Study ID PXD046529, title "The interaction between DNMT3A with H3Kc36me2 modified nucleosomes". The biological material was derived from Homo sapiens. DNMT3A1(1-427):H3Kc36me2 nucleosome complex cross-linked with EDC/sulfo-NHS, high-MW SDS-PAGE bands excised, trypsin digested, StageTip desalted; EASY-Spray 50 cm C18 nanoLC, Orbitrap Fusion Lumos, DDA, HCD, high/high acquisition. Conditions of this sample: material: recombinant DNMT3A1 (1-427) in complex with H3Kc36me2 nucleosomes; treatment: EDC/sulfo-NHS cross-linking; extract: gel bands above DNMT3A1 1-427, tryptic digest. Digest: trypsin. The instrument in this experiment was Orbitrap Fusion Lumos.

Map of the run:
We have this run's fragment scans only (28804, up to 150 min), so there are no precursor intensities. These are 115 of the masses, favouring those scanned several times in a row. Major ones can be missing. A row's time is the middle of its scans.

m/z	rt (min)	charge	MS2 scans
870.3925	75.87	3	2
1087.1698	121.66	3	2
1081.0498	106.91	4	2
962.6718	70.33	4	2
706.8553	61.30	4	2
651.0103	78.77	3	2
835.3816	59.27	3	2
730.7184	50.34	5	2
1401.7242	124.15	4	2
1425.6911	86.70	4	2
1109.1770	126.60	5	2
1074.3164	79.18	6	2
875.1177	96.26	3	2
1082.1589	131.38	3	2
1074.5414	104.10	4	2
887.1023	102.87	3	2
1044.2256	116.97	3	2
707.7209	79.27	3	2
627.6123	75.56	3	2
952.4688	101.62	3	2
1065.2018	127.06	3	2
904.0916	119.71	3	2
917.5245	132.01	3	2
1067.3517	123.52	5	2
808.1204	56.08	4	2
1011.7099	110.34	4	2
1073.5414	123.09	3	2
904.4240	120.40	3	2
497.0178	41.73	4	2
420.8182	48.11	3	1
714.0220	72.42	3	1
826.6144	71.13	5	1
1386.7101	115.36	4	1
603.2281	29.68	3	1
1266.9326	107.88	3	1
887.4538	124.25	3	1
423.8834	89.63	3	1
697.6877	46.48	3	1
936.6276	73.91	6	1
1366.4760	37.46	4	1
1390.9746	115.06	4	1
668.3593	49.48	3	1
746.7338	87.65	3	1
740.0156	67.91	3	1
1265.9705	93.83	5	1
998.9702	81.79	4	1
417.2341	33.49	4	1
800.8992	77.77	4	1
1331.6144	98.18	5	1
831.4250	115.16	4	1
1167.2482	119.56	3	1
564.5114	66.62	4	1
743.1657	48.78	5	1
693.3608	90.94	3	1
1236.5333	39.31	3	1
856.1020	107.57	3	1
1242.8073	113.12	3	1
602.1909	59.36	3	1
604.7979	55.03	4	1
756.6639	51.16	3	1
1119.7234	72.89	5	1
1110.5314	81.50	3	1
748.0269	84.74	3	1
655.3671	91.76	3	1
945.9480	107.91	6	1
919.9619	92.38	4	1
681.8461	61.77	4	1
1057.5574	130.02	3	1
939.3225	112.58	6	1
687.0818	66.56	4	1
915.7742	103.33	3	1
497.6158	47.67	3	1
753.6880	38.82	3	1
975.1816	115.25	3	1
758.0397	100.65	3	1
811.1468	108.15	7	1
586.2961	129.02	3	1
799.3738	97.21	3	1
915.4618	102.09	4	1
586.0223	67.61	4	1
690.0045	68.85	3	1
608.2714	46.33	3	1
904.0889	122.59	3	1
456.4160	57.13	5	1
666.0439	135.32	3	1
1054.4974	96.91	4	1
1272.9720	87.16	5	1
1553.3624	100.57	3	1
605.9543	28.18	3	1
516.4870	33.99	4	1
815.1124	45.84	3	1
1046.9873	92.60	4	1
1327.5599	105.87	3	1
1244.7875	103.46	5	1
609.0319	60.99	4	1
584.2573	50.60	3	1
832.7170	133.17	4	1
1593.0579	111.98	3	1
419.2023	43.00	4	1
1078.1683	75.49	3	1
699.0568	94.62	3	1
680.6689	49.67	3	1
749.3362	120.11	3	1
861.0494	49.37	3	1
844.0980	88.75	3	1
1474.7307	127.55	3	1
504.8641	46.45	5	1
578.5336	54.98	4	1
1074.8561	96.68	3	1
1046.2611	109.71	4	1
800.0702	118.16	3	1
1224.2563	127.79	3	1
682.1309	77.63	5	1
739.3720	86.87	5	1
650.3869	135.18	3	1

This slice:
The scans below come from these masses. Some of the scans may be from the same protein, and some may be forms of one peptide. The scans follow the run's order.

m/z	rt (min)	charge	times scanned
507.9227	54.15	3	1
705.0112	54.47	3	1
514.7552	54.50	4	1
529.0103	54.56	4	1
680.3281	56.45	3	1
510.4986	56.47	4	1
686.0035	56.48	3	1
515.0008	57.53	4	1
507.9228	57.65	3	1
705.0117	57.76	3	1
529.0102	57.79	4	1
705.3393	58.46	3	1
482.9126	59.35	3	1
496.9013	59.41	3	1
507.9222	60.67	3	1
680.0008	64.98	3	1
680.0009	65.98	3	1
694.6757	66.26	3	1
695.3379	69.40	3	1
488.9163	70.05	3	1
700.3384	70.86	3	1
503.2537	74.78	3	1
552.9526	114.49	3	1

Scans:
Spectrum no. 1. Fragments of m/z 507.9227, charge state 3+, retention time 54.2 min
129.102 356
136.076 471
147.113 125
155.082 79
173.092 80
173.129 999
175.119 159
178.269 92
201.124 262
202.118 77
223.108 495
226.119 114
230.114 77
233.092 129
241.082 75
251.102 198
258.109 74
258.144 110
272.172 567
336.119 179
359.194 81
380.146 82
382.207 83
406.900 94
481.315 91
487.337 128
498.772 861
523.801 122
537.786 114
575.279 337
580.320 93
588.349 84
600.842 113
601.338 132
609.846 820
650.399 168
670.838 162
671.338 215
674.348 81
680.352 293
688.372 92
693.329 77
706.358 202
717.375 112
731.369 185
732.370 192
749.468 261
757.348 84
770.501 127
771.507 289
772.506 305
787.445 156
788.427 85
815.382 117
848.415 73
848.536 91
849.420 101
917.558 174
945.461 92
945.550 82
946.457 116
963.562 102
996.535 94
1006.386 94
Top hit: (+57.02)-YDIKDVGVDNAGAK
Est. probability: 30%
Competing matches: YD(+57.02)IKDVGVDNAGAK - 5%; another sequence or form - 65%
The doubt is over which residue is modified.
Fragment assignments for the first candidate: y1 (147.113); y6 (575.279); y7 (674.348); y8 (731.369); y10 (945.461); b2 (336.119); b7 (848.415); y1-H2O (129.102); y2-NH3 (201.124); y3-NH3 (258.144); imm(Y) (136.076)

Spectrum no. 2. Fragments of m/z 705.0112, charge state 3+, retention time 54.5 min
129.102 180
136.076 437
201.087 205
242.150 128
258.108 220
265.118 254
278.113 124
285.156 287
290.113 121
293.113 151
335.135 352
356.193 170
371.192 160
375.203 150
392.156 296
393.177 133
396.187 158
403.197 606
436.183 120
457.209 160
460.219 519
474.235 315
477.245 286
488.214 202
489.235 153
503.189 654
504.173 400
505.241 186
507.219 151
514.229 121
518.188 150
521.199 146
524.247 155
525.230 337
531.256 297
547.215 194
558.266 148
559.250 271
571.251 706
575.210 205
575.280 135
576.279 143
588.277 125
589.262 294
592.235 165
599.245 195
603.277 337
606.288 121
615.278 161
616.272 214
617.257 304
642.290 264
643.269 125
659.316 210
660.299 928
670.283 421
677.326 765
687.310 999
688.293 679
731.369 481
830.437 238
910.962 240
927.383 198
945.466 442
Top hit: YENGK(+57.02)YDIKDVGVDNAGAK
Est. probability: 20%
Competing matches: YENGKYD(+57.02)IKDVGVDNAGAK - 10%; another sequence or form - 70%
The doubt is over which residue is modified.
Fragment assignments for the first candidate: y6 (575.280); y8 (731.369); y9 (830.437); y10 (945.466); y17++ (910.962); b2 (293.113); b7 (927.383); y1-H2O (129.102); b9-NH3++ (576.279); a2 (265.118); imm(Y) (136.076)

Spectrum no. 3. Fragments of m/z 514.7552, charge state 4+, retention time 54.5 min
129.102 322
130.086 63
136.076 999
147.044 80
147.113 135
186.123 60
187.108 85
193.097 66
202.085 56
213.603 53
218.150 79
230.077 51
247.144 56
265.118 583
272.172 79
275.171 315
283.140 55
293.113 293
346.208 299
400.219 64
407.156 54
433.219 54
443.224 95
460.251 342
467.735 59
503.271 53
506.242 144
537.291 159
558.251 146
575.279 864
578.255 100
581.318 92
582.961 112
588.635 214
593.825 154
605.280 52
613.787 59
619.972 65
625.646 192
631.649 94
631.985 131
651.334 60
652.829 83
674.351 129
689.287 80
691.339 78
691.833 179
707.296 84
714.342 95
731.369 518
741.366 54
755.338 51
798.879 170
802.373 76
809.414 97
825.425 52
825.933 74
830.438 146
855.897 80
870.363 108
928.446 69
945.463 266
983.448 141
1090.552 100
Top hit: YENGKYDIKDVGVDNAGAK
Est. probability: 99%
Fragment assignments: y1 (147.113); y2 (218.150); y3 (275.171); y4 (346.208); y5 (460.251); y6 (575.279); y7 (674.351); y8 (731.369); y9 (830.438); y10 (945.463); y12++ (593.825); y13++ (651.334); y16++ (825.425); y17+++ (588.635); y18+++ (631.649); b2 (293.113); b3 (407.156); b6 (755.338); b7 (870.363); b8 (983.448); b10++ (613.787); b12++ (691.833); b13++ (741.366); b14++ (798.879); b15++ (855.897); y1-H2O (129.102); y1-NH3 (130.086); y5-NH3 (443.224); y6-NH3 (558.251); y8-NH3 (714.342); b10-NH3++ (605.280); a2 (265.118); GK internal (186.123); DN internal (230.077); KDVG internal (400.219); imm(Y) (136.076); y18+++ isotope (631.985); y16++ isotope (825.933)

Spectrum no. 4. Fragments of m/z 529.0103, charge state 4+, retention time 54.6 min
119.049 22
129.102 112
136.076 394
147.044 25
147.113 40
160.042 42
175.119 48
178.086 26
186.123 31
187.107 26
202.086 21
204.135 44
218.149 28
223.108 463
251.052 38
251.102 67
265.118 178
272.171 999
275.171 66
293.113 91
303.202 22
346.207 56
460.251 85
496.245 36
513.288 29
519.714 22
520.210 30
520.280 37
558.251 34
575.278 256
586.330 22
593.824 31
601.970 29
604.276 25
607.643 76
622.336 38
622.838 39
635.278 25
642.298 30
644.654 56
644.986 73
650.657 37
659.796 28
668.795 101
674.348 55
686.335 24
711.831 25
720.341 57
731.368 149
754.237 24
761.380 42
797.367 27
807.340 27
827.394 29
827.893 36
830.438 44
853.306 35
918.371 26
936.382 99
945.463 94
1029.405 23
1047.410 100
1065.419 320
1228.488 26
Top hit: YENGKYDIK(+57.02)DVGVDNAGAK
Est. probability: 50%
Competing matches: YENGKYD(+57.02)IKDVGVDNAGAK - 20%; another sequence or form - 30%
The doubt is over which residue is modified.
Fragment assignments for the first candidate: y1 (147.113); y2 (218.149); y3 (275.171); y4 (346.207); y5 (460.251); y6 (575.278); y7 (674.348); y8 (731.368); y9 (830.438); y10 (945.463); y12++ (622.336); y14++ (761.380); y17+++ (607.643); y18+++ (650.657); b2 (293.113); b10++ (642.298); b12++ (720.341); b14++ (827.394); y1-H2O (129.102); y6-NH3 (558.251); b12-NH3++ (711.831); a2 (265.118); KYDI internal (520.280); imm(Y) (136.076); y12++ isotope (622.838); b14++ isotope (827.893)

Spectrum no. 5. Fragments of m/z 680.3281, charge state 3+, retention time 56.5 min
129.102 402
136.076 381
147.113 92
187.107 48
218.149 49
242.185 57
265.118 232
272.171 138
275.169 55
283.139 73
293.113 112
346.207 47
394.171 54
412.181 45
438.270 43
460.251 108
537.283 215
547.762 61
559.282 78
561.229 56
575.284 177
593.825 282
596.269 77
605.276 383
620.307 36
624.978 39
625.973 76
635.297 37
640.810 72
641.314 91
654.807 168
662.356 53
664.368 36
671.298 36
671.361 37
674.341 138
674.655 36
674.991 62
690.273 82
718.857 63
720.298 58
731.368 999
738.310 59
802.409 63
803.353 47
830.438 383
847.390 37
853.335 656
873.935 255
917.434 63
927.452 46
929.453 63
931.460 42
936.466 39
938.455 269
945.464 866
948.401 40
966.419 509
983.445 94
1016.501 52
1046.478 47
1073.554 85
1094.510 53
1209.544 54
Compared with scan 3, the neutral mass is about 17.03 Da lighter. Shared peaks include that scan's y4, y5, y6, y7, y8, y9, y10 and y12++. Shifted by that mass, divided by the ion's charge: scan 3's b6 to 738.310, b7 to 853.335, b8 to 966.419, b10++ to 605.276, b15++ to 847.390.
Top hit: YEN(-17.03)GKYDIKDVGVDNAGAK
Est. probability: 70%
Competing matches: another sequence or form - 30%
Fragment assignments: y1 (147.113); y2 (218.149); y3 (275.169); y4 (346.207); y5 (460.251); y6 (575.284); y7 (674.341); y8 (731.368); y9 (830.438); y10 (945.464); y11 (1073.554); y11++ (537.283); y12++ (593.825); y17++ (873.935); y18++ (938.455); y18+++ (625.973); b2 (293.113); b6 (738.310); b7 (853.335); b8 (966.419); b9 (1094.510); b9++ (547.762); b10 (1209.544); b10++ (605.276); b11++ (654.807); b15++ (847.390); y1-H2O (129.102); y10-H2O (927.452); y18-H2O++ (929.453); b6-H2O (720.298); b8-H2O (948.401); b10-H2O++ (596.269); a2 (265.118); precursor-NH3+++ (674.655); IK internal (242.185); N(-17.03)GK internal (283.139); EN(-17.03)GK internal (412.181); imm(Y) (136.076); precursor-NH3+++ isotope (674.991)

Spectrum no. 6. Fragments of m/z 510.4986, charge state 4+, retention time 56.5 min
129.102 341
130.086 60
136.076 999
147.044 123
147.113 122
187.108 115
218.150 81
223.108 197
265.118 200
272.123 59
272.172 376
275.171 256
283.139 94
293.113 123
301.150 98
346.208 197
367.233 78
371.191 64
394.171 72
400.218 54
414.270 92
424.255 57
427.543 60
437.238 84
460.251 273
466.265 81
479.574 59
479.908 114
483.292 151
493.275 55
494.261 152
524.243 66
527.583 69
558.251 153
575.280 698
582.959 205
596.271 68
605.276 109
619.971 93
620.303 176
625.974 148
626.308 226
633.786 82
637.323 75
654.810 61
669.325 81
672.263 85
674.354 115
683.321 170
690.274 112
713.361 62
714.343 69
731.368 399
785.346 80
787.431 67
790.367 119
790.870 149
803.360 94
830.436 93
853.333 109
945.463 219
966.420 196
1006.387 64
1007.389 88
Against scan 3, this peptide measures about 17.03 Da lighter. Recurring here: scan 3's y2, y3, y4, y5, y6, y8, y9 and y10. Moved by the same mass, divided by the ion's charge: that scan's b7 to 853.333, b8 to 966.420, b10++ to 605.276, b12++ to 683.321, b14++ to 790.367.
Top hit: YEN(-17.03)GKYDIKDVGVDNAGAK
Est. probability: 70%
Competing matches: another sequence or form - 30%
Fragment assignments: y1 (147.113); y2 (218.150); y3 (275.171); y4 (346.208); y5 (460.251); y6 (575.280); y8 (731.368); y9 (830.436); y10 (945.463); y17+++ (582.959); y18+++ (625.974); b2 (293.113); b7 (853.333); b8 (966.420); b10++ (605.276); b11++ (654.810); b12++ (683.321); b14++ (790.367); y1-H2O (129.102); y1-NH3 (130.086); y6-NH3 (558.251); y8-H2O (713.361); y8-NH3 (714.343); b10-H2O++ (596.271); a2 (265.118); DVG internal (272.123); N(-17.03)GK internal (283.139); DVGV internal (371.191); KDVG internal (400.218); imm(Y) (136.076); y18+++ isotope (626.308); b14++ isotope (790.870)

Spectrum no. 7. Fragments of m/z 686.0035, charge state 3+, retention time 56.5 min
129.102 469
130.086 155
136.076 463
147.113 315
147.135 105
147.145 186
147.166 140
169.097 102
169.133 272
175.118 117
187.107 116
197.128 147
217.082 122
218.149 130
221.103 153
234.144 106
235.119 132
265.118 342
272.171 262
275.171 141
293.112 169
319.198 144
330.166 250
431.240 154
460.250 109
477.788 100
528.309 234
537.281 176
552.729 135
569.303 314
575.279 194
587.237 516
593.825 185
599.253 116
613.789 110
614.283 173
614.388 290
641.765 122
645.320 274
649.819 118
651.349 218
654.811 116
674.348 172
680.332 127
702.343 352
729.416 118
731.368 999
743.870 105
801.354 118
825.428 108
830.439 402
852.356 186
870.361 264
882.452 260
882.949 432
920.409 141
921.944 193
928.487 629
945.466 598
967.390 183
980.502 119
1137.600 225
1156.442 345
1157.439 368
The same neutral mass as scan 3, at another charge, but 2 min later. The peaks in common include that scan's y5, y6, y7, y8, y9, y10, y12++ and y16++.
Top hit: YENGKYDIKDVGVDNAGAK
Est. probability: 99%
Fragment assignments: y1 (147.113); y2 (218.149); y3 (275.171); y5 (460.250); y6 (575.279); y7 (674.348); y8 (731.368); y9 (830.439); y10 (945.466); y11++ (537.281); y12++ (593.825); y16++ (825.428); y17++ (882.452); b2 (293.112); b7 (870.361); b10++ (613.789); y1-H2O (129.102); y1-NH3 (130.086); b7-H2O (852.356); b11-NH3++ (654.811); a2 (265.118); precursor-NH3+++ (680.332); imm(Y) (136.076); y17++ isotope (882.949)

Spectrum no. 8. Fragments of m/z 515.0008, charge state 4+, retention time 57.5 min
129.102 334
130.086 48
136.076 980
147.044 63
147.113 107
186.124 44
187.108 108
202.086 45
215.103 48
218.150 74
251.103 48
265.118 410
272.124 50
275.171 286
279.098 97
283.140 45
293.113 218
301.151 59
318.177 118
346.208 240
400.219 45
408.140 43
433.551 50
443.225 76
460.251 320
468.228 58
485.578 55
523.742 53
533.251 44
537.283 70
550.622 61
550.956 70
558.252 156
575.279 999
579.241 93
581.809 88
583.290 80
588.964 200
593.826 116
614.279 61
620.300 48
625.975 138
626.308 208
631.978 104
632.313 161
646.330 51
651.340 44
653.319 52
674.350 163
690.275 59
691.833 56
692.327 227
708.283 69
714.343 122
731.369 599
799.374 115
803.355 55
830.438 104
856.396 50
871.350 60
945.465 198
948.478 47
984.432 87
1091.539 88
Relative to scan 3, the neutral mass is about 0.98 Da heavier. Recurring here: that scan's y5, y6, y7, y8, y9, y10, y12++ and y13++. Moved by the same mass, divided by the ion's charge: scan 3's b3 to 408.140, b7 to 871.350, b8 to 984.432, b10++ to 614.279, b12++ to 692.327.
Top hit: YEN(+0.98)GKYDIKDVGVDNAGAK
Est. probability: 98%
Fragment assignments: y1 (147.113); y2 (218.150); y3 (275.171); y4 (346.208); y5 (460.251); y6 (575.279); y7 (674.350); y8 (731.369); y9 (830.438); y10 (945.465); y11++ (537.283); y12++ (593.826); y13++ (651.340); y16+++ (550.622); y17+++ (588.964); y18+++ (631.978); b2 (293.113); b3 (408.140); b7 (871.350); b8 (984.432); b10++ (614.279); b12++ (692.327); b14++ (799.374); b14+++ (533.251); b15++ (856.396); y1-H2O (129.102); y1-NH3 (130.086); y5-NH3 (443.225); y6-NH3 (558.252); y8-NH3 (714.343); a2 (265.118); GK internal (186.124); DV-CO internal (187.108); DV internal (215.103); YD-CO internal (251.103); DVG internal (272.124); YD internal (279.098); N(+0.98)GK internal (301.151); KDVG internal (400.219); imm(Y) (136.076); y16+++ isotope (550.956); y18+++ isotope (632.313)

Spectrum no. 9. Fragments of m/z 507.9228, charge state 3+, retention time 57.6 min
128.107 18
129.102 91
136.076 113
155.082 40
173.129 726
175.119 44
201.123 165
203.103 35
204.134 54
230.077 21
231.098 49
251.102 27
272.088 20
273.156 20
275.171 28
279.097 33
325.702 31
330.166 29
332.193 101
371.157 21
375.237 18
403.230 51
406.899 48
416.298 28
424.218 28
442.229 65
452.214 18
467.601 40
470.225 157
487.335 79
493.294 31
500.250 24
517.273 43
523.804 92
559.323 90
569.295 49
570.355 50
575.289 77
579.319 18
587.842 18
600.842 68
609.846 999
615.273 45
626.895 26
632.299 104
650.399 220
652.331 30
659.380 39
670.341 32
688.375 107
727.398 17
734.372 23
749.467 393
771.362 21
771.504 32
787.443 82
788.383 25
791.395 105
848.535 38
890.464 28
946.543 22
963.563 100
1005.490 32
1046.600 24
Top hit: no peptide assigned

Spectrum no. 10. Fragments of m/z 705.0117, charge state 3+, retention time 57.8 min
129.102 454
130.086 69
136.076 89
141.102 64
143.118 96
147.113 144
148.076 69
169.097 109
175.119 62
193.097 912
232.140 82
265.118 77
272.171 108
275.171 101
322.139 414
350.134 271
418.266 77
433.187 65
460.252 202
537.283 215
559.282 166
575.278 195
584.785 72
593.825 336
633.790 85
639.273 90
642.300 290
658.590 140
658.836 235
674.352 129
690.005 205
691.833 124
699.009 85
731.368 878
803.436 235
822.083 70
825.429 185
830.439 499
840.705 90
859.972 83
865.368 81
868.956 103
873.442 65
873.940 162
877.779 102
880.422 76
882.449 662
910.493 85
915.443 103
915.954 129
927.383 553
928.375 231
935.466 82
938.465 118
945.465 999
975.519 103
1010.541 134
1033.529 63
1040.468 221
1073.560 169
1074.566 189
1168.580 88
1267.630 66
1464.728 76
Top hit: YE(+57.02)NGKYDIKDVGVDNAGAK
Est. probability: 50%
Competing matches: (+57.02)-YENGKYDIKDVGVDNAGAK - 20%; another sequence or form - 30%
The doubt is over which residue is modified.
Fragment assignments for the first candidate: y1 (147.113); y3 (275.171); y5 (460.252); y6 (575.278); y7 (674.352); y8 (731.368); y9 (830.439); y10 (945.465); y11 (1073.560); y11++ (537.283); y12++ (593.825); y14 (1464.728); y16++ (825.429); y17++ (882.449); b2 (350.134); b7 (927.383); b8 (1040.468); b9++ (584.785); b10++ (642.300); b11++ (691.833); y1-H2O (129.102); y1-NH3 (130.086); y17-H2O++ (873.442); y17-NH3++ (873.940); b10-NH3++ (633.790); a2 (322.139); precursor-H2O+++ (699.009); imm(Y) (136.076); y11 isotope (1074.566)

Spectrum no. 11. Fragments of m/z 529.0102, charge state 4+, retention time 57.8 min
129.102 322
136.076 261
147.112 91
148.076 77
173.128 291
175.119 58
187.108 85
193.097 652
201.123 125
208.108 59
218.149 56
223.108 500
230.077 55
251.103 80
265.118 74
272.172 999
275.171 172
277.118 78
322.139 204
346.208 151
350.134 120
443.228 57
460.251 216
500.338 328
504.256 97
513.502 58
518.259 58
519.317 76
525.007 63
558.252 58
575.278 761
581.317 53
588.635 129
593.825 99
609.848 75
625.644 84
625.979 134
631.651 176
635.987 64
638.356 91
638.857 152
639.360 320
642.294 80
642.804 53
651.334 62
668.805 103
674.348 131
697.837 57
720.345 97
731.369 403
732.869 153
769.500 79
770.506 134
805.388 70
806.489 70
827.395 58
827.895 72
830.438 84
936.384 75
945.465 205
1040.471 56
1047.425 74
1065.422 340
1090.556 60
Against scan 3, this peptide measures about 57.02 Da heavier. The peaks in common include that scan's y7, y8, y9, y10, y12++, y13++, y17+++ and y18+++. Moved by the same mass, divided by the ion's charge: that scan's b2 to 350.134, b8 to 1040.471, b10++ to 642.294, b12++ to 720.345, b14++ to 827.395.
Top hit: (+57.02)-YENGKYDIKDVGVDNAGAK
Est. probability: 60%
Competing matches: YE(+57.02)NGKYDIKDVGVDNAGAK - 25%; another sequence or form - 15%
The doubt is over which residue is modified.
Fragment assignments for the first candidate: y1 (147.112); y2 (218.149); y3 (275.171); y4 (346.208); y5 (460.251); y6 (575.278); y7 (674.348); y8 (731.369); y9 (830.438); y10 (945.465); y12++ (593.825); y13++ (651.334); y14++ (732.869); y17+++ (588.635); y18+++ (631.651); b2 (350.134); b8 (1040.471); b10++ (642.294); b12++ (720.345); b14++ (827.395); y1-H2O (129.102); y2-NH3 (201.123); y5-NH3 (443.228); y6-NH3 (558.252); a1 (193.097); a2 (322.139); DN internal (230.077); imm(Y) (136.076); b14++ isotope (827.895)

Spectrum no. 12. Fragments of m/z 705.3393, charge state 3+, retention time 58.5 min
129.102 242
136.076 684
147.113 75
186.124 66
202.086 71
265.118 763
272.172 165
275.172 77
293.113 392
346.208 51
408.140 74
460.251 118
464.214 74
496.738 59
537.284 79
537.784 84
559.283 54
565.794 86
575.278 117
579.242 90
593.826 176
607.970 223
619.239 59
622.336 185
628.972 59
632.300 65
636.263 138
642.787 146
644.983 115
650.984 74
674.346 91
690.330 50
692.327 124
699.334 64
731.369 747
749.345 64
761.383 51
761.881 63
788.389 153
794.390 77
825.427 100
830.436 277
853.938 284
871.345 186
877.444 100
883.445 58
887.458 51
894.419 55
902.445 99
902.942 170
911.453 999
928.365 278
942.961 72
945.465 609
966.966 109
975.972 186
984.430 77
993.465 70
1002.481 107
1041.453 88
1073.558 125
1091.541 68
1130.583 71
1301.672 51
Relative to scan 3, this peptide measures about 58.00 Da heavier. Recurring here: scan 3's y4, y5, y6, y7, y8, y9, y10 and y12++. Moved by the same mass, divided by the ion's charge: scan 3's b7 to 928.365, b8 to 1041.453, b10++ to 642.787, y17+++ to 607.970, y18+++ to 650.984.
Top hit: YENGK(+58.01)YDIKDVGVDNAGAK
Est. probability: 55%
Competing matches: another sequence or form - 45%
Fragment assignments: y1 (147.113); y3 (275.172); y4 (346.208); y5 (460.251); y6 (575.278); y7 (674.346); y8 (731.369); y9 (830.436); y10 (945.465); y11 (1073.558); y11++ (537.284); y12++ (593.826); y13 (1301.672); y17++ (911.453); y17+++ (607.970); y18++ (975.972); y18+++ (650.984); b2 (293.113); b7 (928.365); b8 (1041.453); b10++ (642.787); b11++ (692.327); y1-H2O (129.102); y17-H2O++ (902.445); y17-NH3++ (902.942); y18-H2O++ (966.966); a2 (265.118); precursor-H2O+++ (699.334); imm(Y) (136.076); y11++ isotope (537.784)

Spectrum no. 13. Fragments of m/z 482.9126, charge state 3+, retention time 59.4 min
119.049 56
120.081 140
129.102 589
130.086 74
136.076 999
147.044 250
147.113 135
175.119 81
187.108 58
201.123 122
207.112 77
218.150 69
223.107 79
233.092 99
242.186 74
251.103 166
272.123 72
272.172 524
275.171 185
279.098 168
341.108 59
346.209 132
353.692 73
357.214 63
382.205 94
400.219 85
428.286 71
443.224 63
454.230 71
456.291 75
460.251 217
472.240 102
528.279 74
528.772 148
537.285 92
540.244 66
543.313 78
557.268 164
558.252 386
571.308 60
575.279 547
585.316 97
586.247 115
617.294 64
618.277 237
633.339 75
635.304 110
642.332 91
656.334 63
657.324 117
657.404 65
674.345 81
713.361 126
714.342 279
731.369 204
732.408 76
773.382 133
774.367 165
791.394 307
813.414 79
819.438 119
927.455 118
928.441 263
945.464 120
Top hit: no peptide assigned

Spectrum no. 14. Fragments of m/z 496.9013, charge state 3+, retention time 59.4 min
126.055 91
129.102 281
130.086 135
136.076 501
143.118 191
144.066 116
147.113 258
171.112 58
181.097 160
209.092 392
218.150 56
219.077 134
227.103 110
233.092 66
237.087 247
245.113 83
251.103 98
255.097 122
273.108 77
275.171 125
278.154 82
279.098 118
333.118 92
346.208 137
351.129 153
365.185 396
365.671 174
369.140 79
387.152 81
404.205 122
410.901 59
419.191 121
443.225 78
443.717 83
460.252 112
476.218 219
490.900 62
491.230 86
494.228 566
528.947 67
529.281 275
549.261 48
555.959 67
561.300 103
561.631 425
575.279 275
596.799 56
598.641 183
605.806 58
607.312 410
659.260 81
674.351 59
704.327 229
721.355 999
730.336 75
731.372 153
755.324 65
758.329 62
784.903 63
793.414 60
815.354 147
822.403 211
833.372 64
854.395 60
Relative to scan 7, the neutral mass is about 567.31 Da lighter. Recurring here: that scan's y1, y2, y3, y5, y6, y7 and y8.
Top hit: YDIKDVGVDNAGAK and an aluminium ion in place of three protons (+23.958 Da), position not fixed by the fragments
Est. probability: 90%
Fragment assignments: y1 (147.113); y2 (218.150); y3 (275.171); y4 (346.208); y5 (460.252); y6 (575.279); y7 (674.351); y8 (731.372); y11++ (549.261); y12++ (605.806); y12+++ (404.205); b2 (279.098); b5 (659.260); b6 (758.329); b7 (815.354); y1-H2O (129.102); y1-NH3 (130.086); y5-NH3 (443.225); y12-H2O++ (596.799); a2 (251.103); a6 (730.336); precursor-H2O+++ (490.900); precursor-NH3+++ (491.230); imm(Y) (136.076)

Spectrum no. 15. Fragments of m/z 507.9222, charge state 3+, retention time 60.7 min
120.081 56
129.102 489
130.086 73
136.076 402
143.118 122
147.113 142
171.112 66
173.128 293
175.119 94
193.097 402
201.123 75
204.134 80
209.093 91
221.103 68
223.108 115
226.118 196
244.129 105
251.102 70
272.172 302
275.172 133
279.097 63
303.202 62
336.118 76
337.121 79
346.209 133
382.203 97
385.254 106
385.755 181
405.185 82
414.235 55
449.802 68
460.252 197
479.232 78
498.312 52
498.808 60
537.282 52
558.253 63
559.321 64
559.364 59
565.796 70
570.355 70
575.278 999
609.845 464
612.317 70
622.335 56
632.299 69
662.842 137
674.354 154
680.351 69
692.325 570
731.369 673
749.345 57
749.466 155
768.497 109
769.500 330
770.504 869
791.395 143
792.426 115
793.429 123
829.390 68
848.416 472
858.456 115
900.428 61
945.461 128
Relative to scan 14, this peptide measures about 33.06 Da heavier. Recurring here: that scan's b2, y1, y3, y4, y5, y6, y7 and y8. Shifted by that mass, divided by the ion's charge: that scan's b5 to 692.325, b6 to 791.395, b7 to 848.416, y11++ to 565.796, y12++ to 622.335.
Top hit: YDIK(+57.02)DVGVDNAGAK
Est. probability: 55%
Competing matches: (+57.02)-YDIKDVGVDNAGAK - 15%; another sequence or form - 30%
The doubt is over which residue is modified.
Fragment assignments for the first candidate: y1 (147.113); y3 (275.172); y4 (346.209); y5 (460.252); y6 (575.278); y7 (674.354); y8 (731.369); y10 (945.461); y11++ (565.796); y12++ (622.335); b2 (279.097); b5 (692.325); b6 (791.395); b7 (848.416); y1-H2O (129.102); y1-NH3 (130.086); y2-NH3 (201.123); y6-NH3 (558.253); a2 (251.102); DIK(+57.02) internal (414.235); imm(Y) (136.076)

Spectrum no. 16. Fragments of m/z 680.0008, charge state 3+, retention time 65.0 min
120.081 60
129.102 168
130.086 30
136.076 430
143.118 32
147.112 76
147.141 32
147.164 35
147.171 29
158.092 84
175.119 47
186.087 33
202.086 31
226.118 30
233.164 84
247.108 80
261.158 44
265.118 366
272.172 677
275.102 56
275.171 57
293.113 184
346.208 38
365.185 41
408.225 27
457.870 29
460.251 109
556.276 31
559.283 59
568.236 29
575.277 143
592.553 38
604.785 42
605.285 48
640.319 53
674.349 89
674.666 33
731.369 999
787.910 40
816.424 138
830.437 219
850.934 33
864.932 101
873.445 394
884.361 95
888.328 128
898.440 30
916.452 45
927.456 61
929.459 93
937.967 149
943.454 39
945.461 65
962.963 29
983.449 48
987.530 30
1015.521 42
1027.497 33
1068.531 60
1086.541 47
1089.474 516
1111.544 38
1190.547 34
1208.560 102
Compared with scan 7, this peptide measures about 18.01 Da lighter. Recurring here: scan 7's b2, y1, y3, y5, y6, y7, y8 and y9. Shifted by that mass, divided by the ion's charge: that scan's b10++ to 604.785, y10 to 927.456, y16++ to 816.424, y17++ to 873.445.
Top hit: YENGKYDIKD(-18.01)VGVDNAGAK
Est. probability: 90%
Fragment assignments: y1 (147.112); y3 (275.171); y4 (346.208); y5 (460.251); y6 (575.277); y7 (674.349); y8 (731.369); y9 (830.437); y10 (927.456); y15++ (787.910); y16++ (816.424); y17++ (873.445); y18++ (937.967); b2 (293.113); b8 (983.449); b9 (1111.544); b9++ (556.276); b10 (1208.560); b10++ (604.785); y1-H2O (129.102); y1-NH3 (130.086); y17-NH3++ (864.932); y18-NH3++ (929.459); b2-H2O (275.102); b10-H2O (1190.547); a2 (265.118); NA-CO internal (158.092); NA internal (186.087); KD(-18.01) internal (226.118); imm(Y) (136.076); b10++ isotope (605.285)

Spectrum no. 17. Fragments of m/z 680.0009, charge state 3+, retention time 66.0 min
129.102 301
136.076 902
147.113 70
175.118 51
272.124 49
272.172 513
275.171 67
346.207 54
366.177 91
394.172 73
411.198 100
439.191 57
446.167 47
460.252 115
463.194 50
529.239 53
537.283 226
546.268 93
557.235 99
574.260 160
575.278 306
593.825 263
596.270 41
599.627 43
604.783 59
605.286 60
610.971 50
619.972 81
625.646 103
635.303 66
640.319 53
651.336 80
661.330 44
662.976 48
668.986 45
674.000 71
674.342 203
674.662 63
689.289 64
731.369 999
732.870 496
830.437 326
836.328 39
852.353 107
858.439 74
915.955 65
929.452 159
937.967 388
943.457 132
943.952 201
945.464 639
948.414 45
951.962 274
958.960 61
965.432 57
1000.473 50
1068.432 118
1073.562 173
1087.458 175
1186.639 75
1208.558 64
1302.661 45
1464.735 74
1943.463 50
The same precursor as scan 16. A modification may sit on another residue here, which would move the fragments between the two sites. Recurring here: scan 16's y3, y4, y5, y6, y7, y8, y9 and y18++.
Top hit: YE(-18.01)NGKYDIKDVGVDNAGAK
Est. probability: 85%
Competing matches: another sequence or form - 15%
Fragment assignments: y1 (147.113); y3 (275.171); y4 (346.207); y5 (460.252); y6 (575.278); y7 (674.342); y8 (731.369); y9 (830.437); y10 (945.464); y11 (1073.562); y11++ (537.283); y12 (1186.639); y12++ (593.825); y13++ (651.336); y14 (1464.735); y14++ (732.870); y18++ (937.967); y18+++ (625.646); b4 (446.167); b5 (574.260); b7 (852.353); b8 (965.432); b10 (1208.558); b10++ (604.783); y1-H2O (129.102); y18-NH3++ (929.452); b5-NH3 (557.235); b8-NH3 (948.414); b10-NH3++ (596.270); a5 (546.268); precursor-H2O+++ (674.000); DVG internal (272.124); E(-18.01)NGK internal (411.198); imm(Y) (136.076); b10++ isotope (605.286)

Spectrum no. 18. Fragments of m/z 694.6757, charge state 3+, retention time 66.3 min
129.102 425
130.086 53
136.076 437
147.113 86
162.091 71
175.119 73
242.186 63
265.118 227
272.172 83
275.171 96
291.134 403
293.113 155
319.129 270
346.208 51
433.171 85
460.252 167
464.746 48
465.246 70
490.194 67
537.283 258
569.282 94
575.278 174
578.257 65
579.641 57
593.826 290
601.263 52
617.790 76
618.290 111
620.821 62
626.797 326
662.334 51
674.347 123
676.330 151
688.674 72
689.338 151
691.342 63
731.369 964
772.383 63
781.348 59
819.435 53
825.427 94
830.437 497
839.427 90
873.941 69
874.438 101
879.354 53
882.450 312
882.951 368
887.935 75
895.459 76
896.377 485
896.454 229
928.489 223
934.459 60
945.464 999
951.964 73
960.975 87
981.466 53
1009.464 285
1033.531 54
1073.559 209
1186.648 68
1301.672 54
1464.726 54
Relative to scan 3, this peptide measures about 26.01 Da heavier. The peaks in common include that scan's y5, y6, y7, y8, y9, y10, y12++ and y16++. Shifted by that mass: that scan's b2 to 319.129, b3 to 433.171, b6 to 781.348, b7 to 896.377, b8 to 1009.464.
Top hit: (+26.02)-YENGKYDIKDVGVDNAGAK
Est. probability: 85%
Competing matches: another sequence or form - 15%
Fragment assignments: y1 (147.113); y3 (275.171); y4 (346.208); y5 (460.252); y6 (575.278); y7 (674.347); y8 (731.369); y9 (830.437); y10 (945.464); y11 (1073.559); y11++ (537.283); y12 (1186.648); y12++ (593.826); y13 (1301.672); y14 (1464.726); y16++ (825.427); y17++ (882.450); b2 (319.129); b3 (433.171); b4 (490.194); b5 (618.290); b6 (781.348); b7 (896.377); b8 (1009.464); b9++ (569.282); b10++ (626.797); b11++ (676.330); y1-H2O (129.102); y1-NH3 (130.086); y17-NH3++ (873.941); b5-NH3 (601.263); b7-NH3 (879.354); b10-H2O++ (617.790); a1 (162.091); a2 (291.134); a8 (981.466); precursor-H2O+++ (688.674); IK internal (242.186); imm(Y) (136.076); y17-NH3++ isotope (874.438); y17++ isotope (882.951)

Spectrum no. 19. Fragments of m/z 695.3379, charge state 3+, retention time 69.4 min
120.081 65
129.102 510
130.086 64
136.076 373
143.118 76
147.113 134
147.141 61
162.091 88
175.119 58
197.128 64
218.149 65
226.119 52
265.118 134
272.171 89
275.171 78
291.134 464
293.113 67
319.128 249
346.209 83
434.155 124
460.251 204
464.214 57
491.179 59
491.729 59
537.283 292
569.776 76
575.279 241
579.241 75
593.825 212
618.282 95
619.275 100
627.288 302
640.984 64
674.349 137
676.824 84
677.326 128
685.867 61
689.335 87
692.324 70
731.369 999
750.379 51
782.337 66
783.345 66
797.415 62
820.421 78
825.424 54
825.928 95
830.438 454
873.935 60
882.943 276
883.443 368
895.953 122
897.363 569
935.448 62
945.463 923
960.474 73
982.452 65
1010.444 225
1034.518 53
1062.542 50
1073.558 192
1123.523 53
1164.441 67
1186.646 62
Against scan 3, this peptide measures about 28.00 Da heavier. The peaks in common include that scan's y4, y5, y6, y7, y8, y9, y10 and y12++. Shifted by that mass, divided by the ion's charge: scan 3's y18+++ to 640.984.
Top hit: YENGK(+27.99)YDIKDVGVDNAGAK
Est. probability: 70%
Competing matches: (+27.99)-YENGKYDIKDVGVDNAGAK - 15%; another sequence or form - 15%
The doubt is over which residue is modified.
Fragment assignments for the first candidate: y1 (147.113); y2 (218.149); y3 (275.171); y4 (346.209); y5 (460.251); y6 (575.279); y7 (674.349); y8 (731.369); y9 (830.438); y10 (945.463); y11 (1073.558); y11++ (537.283); y12 (1186.646); y12++ (593.825); y18+++ (640.984); b2 (293.113); b11++ (677.326); y1-H2O (129.102); y1-NH3 (130.086); b10-NH3++ (619.275); a2 (265.118); precursor-H2O+++ (689.335); imm(Y) (136.076)

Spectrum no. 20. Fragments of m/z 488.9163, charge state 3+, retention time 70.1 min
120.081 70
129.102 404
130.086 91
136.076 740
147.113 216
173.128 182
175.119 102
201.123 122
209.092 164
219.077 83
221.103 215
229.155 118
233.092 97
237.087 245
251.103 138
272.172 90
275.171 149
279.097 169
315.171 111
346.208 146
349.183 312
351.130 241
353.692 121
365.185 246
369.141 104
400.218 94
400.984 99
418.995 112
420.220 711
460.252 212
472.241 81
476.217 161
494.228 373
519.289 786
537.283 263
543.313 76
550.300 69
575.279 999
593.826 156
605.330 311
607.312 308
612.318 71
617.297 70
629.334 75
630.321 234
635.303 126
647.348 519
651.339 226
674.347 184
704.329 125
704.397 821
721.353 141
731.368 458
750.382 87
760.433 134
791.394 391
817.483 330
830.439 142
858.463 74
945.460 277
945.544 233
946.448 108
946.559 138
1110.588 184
Relative to scan 14, this peptide measures about 23.95 Da lighter. Shared peaks include that scan's b2, y1, y3, y4, y5, y6, y7 and y8. Moved by the same mass, divided by the ion's charge: that scan's b5 to 635.303, b7 to 791.394, y11++ to 537.283, y12++ to 593.826.
Top hit: YDIKDVGVDNAGAK
Est. probability: 99%
Fragment assignments: y1 (147.113); y3 (275.171); y4 (346.208); y5 (460.252); y6 (575.279); y7 (674.347); y8 (731.368); y9 (830.439); y10 (945.460); y11++ (537.283); y12++ (593.826); y13++ (651.339); b2 (279.097); b5 (635.303); b7 (791.394); y1-H2O (129.102); y1-NH3 (130.086); y2-NH3 (201.123); b5-H2O (617.297); a2 (251.103); a5 (607.312); KDVG internal (400.218); DIKD internal (472.241); imm(Y) (136.076)
Probable second peptide in the scan: KAIYEVLQVASSR [z=3] - y1 (175.119); y3 (349.183); y4 (420.220); y5 (519.289); b5 (605.330); y6 (647.348); b6 (704.397); y7 (760.433); b7 (817.483); b8 (945.544)

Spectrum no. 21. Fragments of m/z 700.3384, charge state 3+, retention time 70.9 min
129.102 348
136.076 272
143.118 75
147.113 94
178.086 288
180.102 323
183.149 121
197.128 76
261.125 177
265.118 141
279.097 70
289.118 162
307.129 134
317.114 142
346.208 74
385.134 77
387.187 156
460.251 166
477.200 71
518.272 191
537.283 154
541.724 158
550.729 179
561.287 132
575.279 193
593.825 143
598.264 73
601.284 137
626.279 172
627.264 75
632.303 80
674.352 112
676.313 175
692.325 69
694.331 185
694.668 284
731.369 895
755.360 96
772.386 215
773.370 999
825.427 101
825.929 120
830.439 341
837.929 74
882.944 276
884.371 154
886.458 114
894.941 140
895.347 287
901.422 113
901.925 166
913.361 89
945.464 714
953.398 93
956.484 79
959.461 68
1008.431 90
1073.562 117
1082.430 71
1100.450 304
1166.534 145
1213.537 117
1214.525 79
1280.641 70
Against scan 3, this peptide measures about 43.00 Da heavier. The peaks in common include scan 3's y5, y6, y7, y8, y9, y10, y12++ and y16++. Shifted by that mass: scan 3's b7 to 913.361.
Top hit: (+43.01)-YENGKYDIKDVGVDNAGAK
Est. probability: 85%
Competing matches: another sequence or form - 15%
Fragment assignments: y1 (147.113); y4 (346.208); y5 (460.251); y6 (575.279); y7 (674.352); y8 (731.369); y9 (830.439); y10 (945.464); y11 (1073.562); y11++ (537.283); y12++ (593.825); y16++ (825.427); b7 (913.361); y1-H2O (129.102); b10-H2O++ (626.279); b11-NH3++ (676.313); precursor-H2O+++ (694.331); precursor-NH3+++ (694.668); YD internal (279.097); imm(Y) (136.076); y16++ isotope (825.929)

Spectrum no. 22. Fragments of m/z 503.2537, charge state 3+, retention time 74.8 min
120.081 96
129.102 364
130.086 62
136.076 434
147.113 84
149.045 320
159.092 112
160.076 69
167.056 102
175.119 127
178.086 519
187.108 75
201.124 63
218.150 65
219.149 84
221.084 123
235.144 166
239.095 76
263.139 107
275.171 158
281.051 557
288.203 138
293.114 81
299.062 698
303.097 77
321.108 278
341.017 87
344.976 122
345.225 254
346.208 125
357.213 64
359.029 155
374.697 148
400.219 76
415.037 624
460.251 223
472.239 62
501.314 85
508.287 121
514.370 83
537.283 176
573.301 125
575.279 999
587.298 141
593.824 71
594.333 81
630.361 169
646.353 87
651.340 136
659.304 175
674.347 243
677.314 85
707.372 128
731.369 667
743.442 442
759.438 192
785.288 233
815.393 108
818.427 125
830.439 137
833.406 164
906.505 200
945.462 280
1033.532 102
Top hit: (+42.01)-YDIKDVGVDNAGAK isolated at M+1
Est. probability: 99%
Fragment assignments: y1 (147.113); y2 (218.150); y3 (275.171); y4 (346.208); y5 (460.251); y6 (575.279); y7 (674.347); y8 (731.369); y9 (830.439); y10 (945.462); y11++ (537.283); y12++ (593.824); y13++ (651.340); b2 (321.108); b5 (677.314); b7 (833.406); y1-H2O (129.102); y1-NH3 (130.086); y2-NH3 (201.124); b2-H2O (303.097); b5-H2O (659.304); b7-H2O (815.393); a1 (178.086); a2 (293.114); DIK internal (357.213); KDVG internal (400.219); DIKD internal (472.239); imm(Y) (136.076)

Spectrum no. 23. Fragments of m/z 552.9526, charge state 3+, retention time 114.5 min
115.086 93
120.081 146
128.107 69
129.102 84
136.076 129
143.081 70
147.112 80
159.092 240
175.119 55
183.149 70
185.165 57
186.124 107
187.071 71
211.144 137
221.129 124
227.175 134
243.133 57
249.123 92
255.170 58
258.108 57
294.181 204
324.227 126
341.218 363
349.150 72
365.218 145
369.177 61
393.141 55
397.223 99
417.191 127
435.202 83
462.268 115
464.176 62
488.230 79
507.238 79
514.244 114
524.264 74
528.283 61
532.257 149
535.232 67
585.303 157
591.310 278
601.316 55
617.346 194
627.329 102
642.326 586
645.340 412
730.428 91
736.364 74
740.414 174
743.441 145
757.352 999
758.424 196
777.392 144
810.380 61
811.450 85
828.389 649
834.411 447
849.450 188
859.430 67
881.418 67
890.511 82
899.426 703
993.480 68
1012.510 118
Top hit: FTWPLIAADGGYAFK
Est. probability: 99%
Fragment assignments: y1 (147.112); y2 (294.181); y3 (365.218); y4 (528.283); y5 (585.303); y6 (642.326); y7 (757.352); y8 (828.389); y9 (899.426); y10 (1012.510); b2 (249.123); b3 (435.202); b4 (532.257); b5 (645.340); b6 (758.424); y1-H2O (129.102); y8-H2O (810.380); y9-H2O (881.418); b3-H2O (417.191); b4-H2O (514.244); b5-H2O (627.329); b6-H2O (740.414); b7-H2O (811.450); a2 (221.129); a5 (617.346); a6 (730.428); AA-CO internal (115.086); AA internal (143.081); PL-CO internal (183.149); AD internal (187.071); PL internal (211.144); LI internal (227.175); AAD internal (258.108); PLI internal (324.227); GGYA internal (349.150); DGGY internal (393.141); WPL internal (397.223); imm(F) (120.081); imm(Y) (136.076); imm(W) (159.092)

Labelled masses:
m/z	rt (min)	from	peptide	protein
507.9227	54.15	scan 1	(+57.02)-YDIKDVGVDNAGAK (only a guess)	malE, if the peptide is right
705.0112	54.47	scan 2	YENGK(+57.02)YDIKDVGVDNAGAK (only a guess)	malE, if the peptide is right
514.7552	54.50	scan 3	YENGKYDIKDVGVDNAGAK	malE
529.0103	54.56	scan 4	YENGKYDIK(+57.02)DVGVDNAGAK (only a guess)	malE, if the peptide is right
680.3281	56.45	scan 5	YEN(-17.03)GKYDIKDVGVDNAGAK (uncertain)	malE, if the peptide is right
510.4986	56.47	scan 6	YEN(-17.03)GKYDIKDVGVDNAGAK (uncertain)	malE, if the peptide is right
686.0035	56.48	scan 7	YENGKYDIKDVGVDNAGAK	malE
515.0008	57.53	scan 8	YEN(+0.98)GKYDIKDVGVDNAGAK	malE
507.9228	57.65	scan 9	no label	-
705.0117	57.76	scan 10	YE(+57.02)NGKYDIKDVGVDNAGAK (only a guess)	malE, if the peptide is right
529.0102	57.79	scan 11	(+57.02)-YENGKYDIKDVGVDNAGAK (site uncertain)	malE
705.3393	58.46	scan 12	YENGK(+58.01)YDIKDVGVDNAGAK (uncertain)	malE, if the peptide is right
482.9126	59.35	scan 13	no label	-
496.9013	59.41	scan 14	YDIKDVGVDNAGAK with an aluminium ion in place of three protons (+23.958 Da) (unlocalised)	malE
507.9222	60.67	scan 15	YDIK(+57.02)DVGVDNAGAK (uncertain)	malE, if the peptide is right
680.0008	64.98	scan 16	YENGKYDIKD(-18.01)VGVDNAGAK	malE
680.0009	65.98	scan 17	YE(-18.01)NGKYDIKDVGVDNAGAK	malE
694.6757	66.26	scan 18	(+26.02)-YENGKYDIKDVGVDNAGAK	malE
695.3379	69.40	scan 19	YENGK(+27.99)YDIKDVGVDNAGAK (site uncertain)	malE
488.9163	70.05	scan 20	YDIKDVGVDNAGAK	malE
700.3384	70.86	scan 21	(+43.01)-YENGKYDIKDVGVDNAGAK	malE
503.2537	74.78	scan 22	(+42.01)-YDIKDVGVDNAGAK isolated at M+1	malE
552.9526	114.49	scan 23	FTWPLIAADGGYAFK	malE

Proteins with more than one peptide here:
- Scans 3, 7, 8, 11, 14, 16, 17, 18, 19, 20, 21, 22 and 23: 3 peptides of Maltose/maltodextrin-binding periplasmic protein (malE, P0AEX9, Escherichia coli). These scans cover residues 182-215 of its 396 residues. Scans 1, 2, 4, 5, 6, 10, 12 and 15 may belong here too.